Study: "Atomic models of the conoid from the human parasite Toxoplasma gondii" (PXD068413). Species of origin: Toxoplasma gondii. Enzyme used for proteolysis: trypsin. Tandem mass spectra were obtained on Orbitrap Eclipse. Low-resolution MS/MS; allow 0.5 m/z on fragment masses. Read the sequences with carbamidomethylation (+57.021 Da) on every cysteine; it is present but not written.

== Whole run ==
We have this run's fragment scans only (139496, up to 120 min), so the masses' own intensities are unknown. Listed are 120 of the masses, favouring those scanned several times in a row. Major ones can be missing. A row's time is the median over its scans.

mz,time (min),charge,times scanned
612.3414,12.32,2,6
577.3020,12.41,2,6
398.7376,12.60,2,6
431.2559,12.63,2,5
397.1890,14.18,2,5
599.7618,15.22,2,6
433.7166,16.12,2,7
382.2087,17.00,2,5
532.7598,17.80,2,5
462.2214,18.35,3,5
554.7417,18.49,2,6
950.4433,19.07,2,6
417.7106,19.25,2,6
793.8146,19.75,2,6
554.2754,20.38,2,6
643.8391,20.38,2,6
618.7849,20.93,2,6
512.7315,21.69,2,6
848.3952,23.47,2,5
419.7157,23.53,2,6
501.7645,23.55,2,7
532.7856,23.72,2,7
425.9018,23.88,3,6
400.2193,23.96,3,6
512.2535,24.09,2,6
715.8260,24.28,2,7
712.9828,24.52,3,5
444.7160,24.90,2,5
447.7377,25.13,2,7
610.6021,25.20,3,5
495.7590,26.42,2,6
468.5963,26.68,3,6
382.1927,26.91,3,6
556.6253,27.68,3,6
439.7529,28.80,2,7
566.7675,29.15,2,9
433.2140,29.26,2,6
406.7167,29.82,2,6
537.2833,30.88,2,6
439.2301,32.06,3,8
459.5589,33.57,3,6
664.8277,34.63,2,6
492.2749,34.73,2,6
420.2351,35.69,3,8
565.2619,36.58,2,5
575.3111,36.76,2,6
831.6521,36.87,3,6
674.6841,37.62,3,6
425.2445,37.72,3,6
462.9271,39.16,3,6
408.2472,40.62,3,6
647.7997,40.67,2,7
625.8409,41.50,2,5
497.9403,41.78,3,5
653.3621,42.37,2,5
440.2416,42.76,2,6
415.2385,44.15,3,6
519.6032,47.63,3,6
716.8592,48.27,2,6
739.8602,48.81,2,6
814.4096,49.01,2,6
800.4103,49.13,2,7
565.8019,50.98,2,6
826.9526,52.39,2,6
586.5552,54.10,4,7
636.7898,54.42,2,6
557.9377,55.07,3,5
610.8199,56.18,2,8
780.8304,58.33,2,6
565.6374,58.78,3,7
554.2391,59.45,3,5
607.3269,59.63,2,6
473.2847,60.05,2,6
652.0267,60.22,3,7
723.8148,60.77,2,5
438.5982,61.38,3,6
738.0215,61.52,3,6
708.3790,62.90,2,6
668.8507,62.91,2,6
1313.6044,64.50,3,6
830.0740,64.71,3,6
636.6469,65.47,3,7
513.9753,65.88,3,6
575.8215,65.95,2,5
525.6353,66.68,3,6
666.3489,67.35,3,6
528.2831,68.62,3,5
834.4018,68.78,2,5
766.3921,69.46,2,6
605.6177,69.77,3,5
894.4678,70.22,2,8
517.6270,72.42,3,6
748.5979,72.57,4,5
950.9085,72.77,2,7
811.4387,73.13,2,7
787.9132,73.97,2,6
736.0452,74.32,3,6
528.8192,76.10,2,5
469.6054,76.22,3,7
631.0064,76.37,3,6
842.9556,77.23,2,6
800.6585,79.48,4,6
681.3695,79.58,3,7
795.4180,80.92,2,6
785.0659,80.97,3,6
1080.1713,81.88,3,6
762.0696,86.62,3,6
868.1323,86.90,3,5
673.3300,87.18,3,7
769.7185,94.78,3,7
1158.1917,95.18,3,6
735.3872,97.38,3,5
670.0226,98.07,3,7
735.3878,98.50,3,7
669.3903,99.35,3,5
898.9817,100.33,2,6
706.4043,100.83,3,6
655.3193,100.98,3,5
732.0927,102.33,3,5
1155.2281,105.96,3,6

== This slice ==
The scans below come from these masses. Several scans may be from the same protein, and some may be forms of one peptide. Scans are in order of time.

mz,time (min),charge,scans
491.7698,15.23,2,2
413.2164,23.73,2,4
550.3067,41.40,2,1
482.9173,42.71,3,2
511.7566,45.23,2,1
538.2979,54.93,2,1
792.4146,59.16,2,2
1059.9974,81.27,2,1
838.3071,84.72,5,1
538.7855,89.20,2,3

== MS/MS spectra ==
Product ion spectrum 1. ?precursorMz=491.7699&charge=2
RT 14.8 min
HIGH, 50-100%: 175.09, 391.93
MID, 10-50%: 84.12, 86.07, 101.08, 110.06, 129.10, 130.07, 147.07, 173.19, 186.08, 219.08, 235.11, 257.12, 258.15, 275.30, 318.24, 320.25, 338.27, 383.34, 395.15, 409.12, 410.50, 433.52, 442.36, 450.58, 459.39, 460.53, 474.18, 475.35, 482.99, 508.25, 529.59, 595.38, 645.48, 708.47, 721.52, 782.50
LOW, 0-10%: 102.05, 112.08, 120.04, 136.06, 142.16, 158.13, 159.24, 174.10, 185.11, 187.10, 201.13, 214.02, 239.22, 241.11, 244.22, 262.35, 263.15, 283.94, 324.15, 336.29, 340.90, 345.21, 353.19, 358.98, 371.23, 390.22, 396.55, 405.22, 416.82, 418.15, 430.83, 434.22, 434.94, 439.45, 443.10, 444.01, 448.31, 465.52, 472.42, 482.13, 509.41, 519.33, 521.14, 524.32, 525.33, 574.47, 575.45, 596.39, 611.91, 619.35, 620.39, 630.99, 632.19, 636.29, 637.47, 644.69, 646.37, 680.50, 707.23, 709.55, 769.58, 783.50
Top candidate: SLHADALQK
Match confidence: high, 99%
Assigned peaks: 391.93 y(7)++ | 110.06 imm. H | 173.19 a(2) | 129.10 y(1)-H2O | 645.48 y(6) | 595.38 b(6) | 86.07 imm. L/I | 147.07 y(1) | 782.50 y(7) | 338.27 b(3) | 708.47 b(7) | 459.39 y(4) | 275.30 y(2) | 442.36 y(4)-NH3 | 482.99 prec-H2O++ | 320.25 b(3)-H2O | 646.37 y(6) isotope | 524.32 b(5) | 574.47 y(5) | 201.13 b(2) | 596.39 b(6) isotope | 783.50 y(7) isotope | 680.50 a(7) | 709.55 b(7) isotope

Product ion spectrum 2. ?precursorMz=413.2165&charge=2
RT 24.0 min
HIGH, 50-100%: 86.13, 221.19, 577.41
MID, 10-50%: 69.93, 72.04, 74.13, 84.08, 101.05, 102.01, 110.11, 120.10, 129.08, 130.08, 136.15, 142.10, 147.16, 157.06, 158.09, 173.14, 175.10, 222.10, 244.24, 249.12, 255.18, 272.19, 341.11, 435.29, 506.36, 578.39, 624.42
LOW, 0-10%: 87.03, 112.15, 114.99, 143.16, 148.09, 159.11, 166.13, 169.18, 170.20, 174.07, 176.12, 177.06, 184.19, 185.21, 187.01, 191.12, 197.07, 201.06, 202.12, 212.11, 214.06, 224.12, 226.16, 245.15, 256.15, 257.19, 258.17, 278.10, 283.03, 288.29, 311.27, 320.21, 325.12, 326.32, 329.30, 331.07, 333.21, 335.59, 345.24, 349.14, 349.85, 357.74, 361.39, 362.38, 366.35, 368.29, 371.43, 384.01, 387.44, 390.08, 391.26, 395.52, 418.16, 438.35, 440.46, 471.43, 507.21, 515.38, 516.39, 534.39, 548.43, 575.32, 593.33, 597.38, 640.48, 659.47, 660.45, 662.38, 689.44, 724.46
Top candidate: TFAAYPR
Match confidence: high, 99%
Assigned peaks: 221.19 a(2) | 577.41 y(5) | 120.10 imm. F | 255.18 y(2)-NH3 | 578.39 y(5) isotope | 506.36 y(4) | 136.15 imm. Y | 175.10 y(1) | 249.12 b(2) | 157.06 y(1)-H2O | 435.29 y(3) | 272.19 y(2) | 74.13 a(1) | 507.21 y(4) isotope | 724.46 y(6) | 320.21 b(3)

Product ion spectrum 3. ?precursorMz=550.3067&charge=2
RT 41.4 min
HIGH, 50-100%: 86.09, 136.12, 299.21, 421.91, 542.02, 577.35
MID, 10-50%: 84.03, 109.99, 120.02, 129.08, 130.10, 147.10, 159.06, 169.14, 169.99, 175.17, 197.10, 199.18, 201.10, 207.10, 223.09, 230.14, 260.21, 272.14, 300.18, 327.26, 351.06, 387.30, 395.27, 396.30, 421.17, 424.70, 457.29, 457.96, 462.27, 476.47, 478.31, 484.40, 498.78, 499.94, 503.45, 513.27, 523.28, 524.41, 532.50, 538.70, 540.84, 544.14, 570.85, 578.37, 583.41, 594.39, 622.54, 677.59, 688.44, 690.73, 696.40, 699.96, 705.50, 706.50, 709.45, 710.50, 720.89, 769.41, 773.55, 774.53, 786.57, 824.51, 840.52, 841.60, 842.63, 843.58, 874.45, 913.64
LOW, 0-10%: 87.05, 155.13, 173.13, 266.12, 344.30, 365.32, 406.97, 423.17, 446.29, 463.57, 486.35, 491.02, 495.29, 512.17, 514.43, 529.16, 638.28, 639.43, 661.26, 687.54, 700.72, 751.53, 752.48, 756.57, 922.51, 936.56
Top candidate: WAHQVFALK
Match confidence: high, 99%
Assigned peaks: 421.91 y(7)++ | 577.35 y(5) | 86.09 imm. L/I | 147.10 y(1) | 129.08 y(1)-H2O | 120.02 imm. F | 705.50 y(6) | 109.99 imm. H | 230.14 a(2) | 457.29 y(8)++ | 842.63 y(7) | 578.37 y(5) isotope | 523.28 b(4) | 706.50 y(6) isotope | 840.52 b(7) | 395.27 b(3) | 260.21 y(2) | 913.64 y(8) | 478.31 y(4) | 843.58 y(7) isotope | 841.60 b(7) isotope | 769.41 b(6) | 936.56 b(8)-NH3

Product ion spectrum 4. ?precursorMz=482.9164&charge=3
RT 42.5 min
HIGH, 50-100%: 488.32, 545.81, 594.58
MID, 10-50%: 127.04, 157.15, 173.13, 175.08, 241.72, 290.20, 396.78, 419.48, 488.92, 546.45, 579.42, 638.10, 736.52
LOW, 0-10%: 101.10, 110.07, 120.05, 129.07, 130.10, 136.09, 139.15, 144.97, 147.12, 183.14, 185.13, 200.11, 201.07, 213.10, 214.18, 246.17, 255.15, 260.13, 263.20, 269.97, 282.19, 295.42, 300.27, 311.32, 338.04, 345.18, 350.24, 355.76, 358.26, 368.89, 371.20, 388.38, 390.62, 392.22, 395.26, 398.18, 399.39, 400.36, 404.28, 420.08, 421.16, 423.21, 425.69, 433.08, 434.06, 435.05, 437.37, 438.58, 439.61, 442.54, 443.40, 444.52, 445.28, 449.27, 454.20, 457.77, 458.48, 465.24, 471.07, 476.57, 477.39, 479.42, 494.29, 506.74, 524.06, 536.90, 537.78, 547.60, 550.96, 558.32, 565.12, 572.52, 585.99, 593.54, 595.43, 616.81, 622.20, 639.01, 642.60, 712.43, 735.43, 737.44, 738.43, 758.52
Top candidate: GDSPDSITVRPFR
Match confidence: high, 99%
Assigned peaks: 594.58 y(10)++ | 545.81 y(9)++ | 488.32 y(8)++ | 396.78 y(10)+++ | 638.10 y(11)++ | 419.48 y(3) | 175.08 y(1) | 173.13 b(2) | 157.15 y(1)-H2O | 388.38 y(6)++ | 120.05 imm. F | 260.13 b(3)

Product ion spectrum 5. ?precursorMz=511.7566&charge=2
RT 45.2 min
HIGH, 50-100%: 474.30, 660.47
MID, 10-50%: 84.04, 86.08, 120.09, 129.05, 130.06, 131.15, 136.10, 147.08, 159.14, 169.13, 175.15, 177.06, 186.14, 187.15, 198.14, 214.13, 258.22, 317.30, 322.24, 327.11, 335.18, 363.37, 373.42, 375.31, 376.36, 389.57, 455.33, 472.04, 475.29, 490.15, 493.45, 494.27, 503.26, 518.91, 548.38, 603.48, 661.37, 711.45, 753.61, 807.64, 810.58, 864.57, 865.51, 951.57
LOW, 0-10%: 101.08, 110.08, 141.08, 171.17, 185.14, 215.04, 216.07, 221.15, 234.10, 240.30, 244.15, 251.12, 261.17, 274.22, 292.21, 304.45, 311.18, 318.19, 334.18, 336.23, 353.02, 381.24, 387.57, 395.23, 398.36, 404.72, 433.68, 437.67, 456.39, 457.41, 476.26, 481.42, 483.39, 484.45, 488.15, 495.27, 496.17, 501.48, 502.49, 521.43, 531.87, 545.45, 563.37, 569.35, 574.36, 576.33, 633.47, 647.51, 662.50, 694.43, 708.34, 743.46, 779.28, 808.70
Top candidate: ASGFWVAER
Match confidence: high, 99%
Assigned peaks: 660.47 y(5) | 474.30 y(4) | 120.09 imm. F | 864.57 y(7) | 175.15 y(1) | 661.37 y(5) isotope | 375.31 y(3) | 865.51 y(7) isotope | 131.15 a(2) | 807.64 y(6) | 475.29 y(4) isotope | 198.14 b(3)-H2O | 951.57 y(8) | 363.37 b(4) | 141.08 b(2)-H2O | 216.07 b(3) | 808.70 y(6) isotope | 521.43 a(5)

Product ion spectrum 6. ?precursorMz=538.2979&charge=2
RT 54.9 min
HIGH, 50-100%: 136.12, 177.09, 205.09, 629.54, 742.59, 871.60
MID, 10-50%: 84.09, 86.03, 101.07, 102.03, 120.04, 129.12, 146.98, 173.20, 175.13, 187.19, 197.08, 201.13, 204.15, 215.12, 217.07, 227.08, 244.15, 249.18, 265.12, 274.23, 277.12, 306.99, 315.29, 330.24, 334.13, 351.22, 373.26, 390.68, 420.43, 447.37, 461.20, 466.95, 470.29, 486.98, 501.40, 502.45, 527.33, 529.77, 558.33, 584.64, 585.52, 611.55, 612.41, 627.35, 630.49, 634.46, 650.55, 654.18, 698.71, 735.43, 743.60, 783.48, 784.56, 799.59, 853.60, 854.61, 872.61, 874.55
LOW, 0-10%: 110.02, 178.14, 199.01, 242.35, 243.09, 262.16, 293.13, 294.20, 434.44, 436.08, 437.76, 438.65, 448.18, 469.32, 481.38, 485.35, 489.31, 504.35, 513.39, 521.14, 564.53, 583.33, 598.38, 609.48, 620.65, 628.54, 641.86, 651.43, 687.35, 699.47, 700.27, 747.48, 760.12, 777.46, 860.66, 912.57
Top candidate: GFELQQVVR
Match confidence: high, 99%
Assigned peaks: 177.09 a(2) | 629.54 y(5) | 205.09 b(2) | 742.59 y(6) | 871.60 y(7) | 86.03 imm. L/I | 501.40 y(4) | 120.04 imm. F | 334.13 b(3) | 175.13 y(1) | 872.61 y(7) isotope | 630.49 y(5) isotope | 187.19 b(2)-H2O | 743.60 y(6) isotope | 373.26 y(3) | 274.23 y(2) | 612.41 y(5)-NH3 | 558.33 b(5)-NH3

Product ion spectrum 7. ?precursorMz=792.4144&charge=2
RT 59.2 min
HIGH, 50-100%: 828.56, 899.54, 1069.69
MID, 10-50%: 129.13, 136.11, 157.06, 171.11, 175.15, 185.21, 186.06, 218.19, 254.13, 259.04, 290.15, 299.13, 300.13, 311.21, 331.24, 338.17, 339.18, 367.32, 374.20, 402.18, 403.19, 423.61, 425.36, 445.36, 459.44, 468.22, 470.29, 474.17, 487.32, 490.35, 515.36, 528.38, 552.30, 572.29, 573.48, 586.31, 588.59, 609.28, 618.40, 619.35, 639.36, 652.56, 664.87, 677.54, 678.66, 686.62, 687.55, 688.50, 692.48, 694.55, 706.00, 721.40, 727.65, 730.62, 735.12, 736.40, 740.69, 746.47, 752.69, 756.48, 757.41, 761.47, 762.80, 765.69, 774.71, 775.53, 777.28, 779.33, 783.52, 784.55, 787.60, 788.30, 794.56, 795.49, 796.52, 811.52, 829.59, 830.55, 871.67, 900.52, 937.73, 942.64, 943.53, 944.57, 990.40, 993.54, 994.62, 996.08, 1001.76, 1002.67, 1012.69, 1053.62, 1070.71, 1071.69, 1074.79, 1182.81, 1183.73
Top candidate: LAGCIGLAPLQNDNK
Match confidence: high, 99%
Assigned peaks: 828.56 y(7) | 899.54 y(8) | 1069.69 y(10) | 829.59 y(7) isotope | 900.52 y(8) isotope | 185.21 b(2) | 811.52 y(7)-NH3 | 1182.81 y(11) | 1012.69 y(9) | 994.62 y(9)-H2O | 783.52 prec-H2O++ | 490.35 y(4) | 756.48 b(8) | 618.40 y(5) | 1183.73 y(11) isotope | 515.36 b(5)

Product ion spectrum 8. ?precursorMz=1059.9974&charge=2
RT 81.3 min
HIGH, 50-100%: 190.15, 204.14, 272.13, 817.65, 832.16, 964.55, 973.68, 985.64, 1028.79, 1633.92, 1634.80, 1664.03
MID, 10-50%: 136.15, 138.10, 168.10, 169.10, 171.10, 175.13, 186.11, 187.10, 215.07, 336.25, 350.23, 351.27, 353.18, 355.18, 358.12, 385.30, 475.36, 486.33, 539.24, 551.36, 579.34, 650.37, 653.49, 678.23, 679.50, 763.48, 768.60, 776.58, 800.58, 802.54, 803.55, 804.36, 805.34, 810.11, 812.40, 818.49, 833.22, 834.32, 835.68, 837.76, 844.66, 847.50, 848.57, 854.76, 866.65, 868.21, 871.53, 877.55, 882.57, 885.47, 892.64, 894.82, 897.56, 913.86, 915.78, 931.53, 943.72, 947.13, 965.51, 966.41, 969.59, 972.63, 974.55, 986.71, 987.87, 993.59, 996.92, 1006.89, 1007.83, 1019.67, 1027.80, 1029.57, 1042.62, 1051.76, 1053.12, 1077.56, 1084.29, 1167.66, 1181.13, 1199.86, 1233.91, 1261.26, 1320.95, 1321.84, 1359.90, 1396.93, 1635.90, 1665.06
Top candidate: DVGLTPTDNEISNLVDCEK
Match confidence: high, 99%
Assigned peaks: 272.13 b(3) | 1633.92 y(14) | 1634.80 y(14) isotope | 817.65 y(14)++ | 964.55 y(8) | 868.21 y(15)++ | 187.10 a(2) | 551.36 y(4) | 877.55 y(7) | 965.51 y(8) isotope | 650.37 y(5) | 486.33 b(5) | 763.48 y(6) | 385.30 b(4) | 1077.56 y(9) | 1042.62 b(10) | 993.59 y(18)-H2O++ | 215.07 b(2)

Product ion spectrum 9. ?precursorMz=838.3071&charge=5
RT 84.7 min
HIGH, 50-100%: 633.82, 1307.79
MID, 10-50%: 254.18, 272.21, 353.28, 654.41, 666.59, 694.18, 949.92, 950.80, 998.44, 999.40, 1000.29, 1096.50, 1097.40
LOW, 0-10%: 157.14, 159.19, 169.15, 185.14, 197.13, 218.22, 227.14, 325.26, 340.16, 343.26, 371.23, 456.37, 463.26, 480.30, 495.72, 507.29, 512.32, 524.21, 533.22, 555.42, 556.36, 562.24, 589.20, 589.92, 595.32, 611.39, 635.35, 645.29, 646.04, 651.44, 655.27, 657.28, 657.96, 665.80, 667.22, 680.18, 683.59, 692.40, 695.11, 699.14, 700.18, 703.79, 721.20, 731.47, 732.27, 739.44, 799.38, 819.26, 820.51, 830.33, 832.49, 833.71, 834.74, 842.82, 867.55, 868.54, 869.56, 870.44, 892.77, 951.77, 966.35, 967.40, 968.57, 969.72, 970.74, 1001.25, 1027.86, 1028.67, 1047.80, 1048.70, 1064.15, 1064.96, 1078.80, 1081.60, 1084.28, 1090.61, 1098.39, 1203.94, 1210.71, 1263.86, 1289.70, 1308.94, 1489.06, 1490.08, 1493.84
Top candidate: unknown

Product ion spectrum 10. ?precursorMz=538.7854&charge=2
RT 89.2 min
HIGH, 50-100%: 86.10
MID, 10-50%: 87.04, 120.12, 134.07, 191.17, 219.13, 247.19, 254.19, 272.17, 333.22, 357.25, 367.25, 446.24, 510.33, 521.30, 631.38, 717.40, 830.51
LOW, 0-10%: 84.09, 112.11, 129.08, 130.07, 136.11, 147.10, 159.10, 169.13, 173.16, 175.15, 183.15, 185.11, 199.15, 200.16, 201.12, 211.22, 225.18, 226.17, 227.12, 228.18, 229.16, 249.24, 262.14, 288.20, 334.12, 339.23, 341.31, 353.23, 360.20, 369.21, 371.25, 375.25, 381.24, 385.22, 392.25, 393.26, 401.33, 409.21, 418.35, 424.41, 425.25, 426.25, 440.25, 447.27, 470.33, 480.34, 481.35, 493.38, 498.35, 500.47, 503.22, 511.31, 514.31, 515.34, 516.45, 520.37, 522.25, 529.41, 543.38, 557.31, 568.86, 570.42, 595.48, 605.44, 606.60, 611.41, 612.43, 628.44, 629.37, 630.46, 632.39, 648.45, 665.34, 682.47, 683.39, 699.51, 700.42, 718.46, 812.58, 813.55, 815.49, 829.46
Top candidate: AFNLPSSILD
Match confidence: high, 99%
Assigned peaks: 86.10 imm. L/I | 333.22 b(3) | 247.19 y(2) | 120.12 imm. F | 631.38 y(6) | 446.24 b(4) | 191.17 a(2) | 219.13 b(2) | 830.51 b(8) | 717.40 b(7) | 134.07 y(1) | 612.43 b(6)-H2O | 543.38 b(5) | 632.39 y(6) isotope | 718.46 b(7) isotope | 360.20 y(3)

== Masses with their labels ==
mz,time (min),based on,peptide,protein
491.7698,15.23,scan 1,SLHADALQK,"Acetyltransferase, GNAT family protein (S8EYH3)"
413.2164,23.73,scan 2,TFAAYPR,Longevity-assurance protein (LAG1) domain-containing protein (A0A125YW34)
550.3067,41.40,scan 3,WAHQVFALK,Longevity-assurance protein (LAG1) domain-containing protein (A0A125YW34)
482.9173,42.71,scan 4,GDSPDSITVRPFR,"Acetyltransferase, GNAT family protein (S8EYH3)"
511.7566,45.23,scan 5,ASGFWVAER,"Acetyltransferase, GNAT family protein (S8EYH3)"
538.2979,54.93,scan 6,GFELQQVVR,"Acetyltransferase, GNAT family protein (S8EYH3)"
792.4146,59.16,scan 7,LAGCIGLAPLQNDNK,"Acetyltransferase, GNAT family protein (S8EYH3)"
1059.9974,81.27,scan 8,DVGLTPTDNEISNLVDCEK,Apical cap protein 1 (A0A125YRN8)
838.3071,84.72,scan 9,no label,-
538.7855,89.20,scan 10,AFNLPSSILD,"Acetyltransferase, GNAT family protein (S8EYH3)"

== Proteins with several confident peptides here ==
- Scans 1, 4, 5, 6, 7 and 10: 6 peptides of Acetyltransferase, GNAT family protein (TGME49_305450, S8EYH3). These scans cover residues 255-263, 277-289, 381-389, 404-418, 475-483 and 510-519 of its 519 residues.
- Scans 2 and 3: 2 peptides of Longevity-assurance protein (LAG1) domain-containing protein (TGME49_283710, A0A125YW34). These scans cover residues 35-41 and 80-88 of its 342 residues.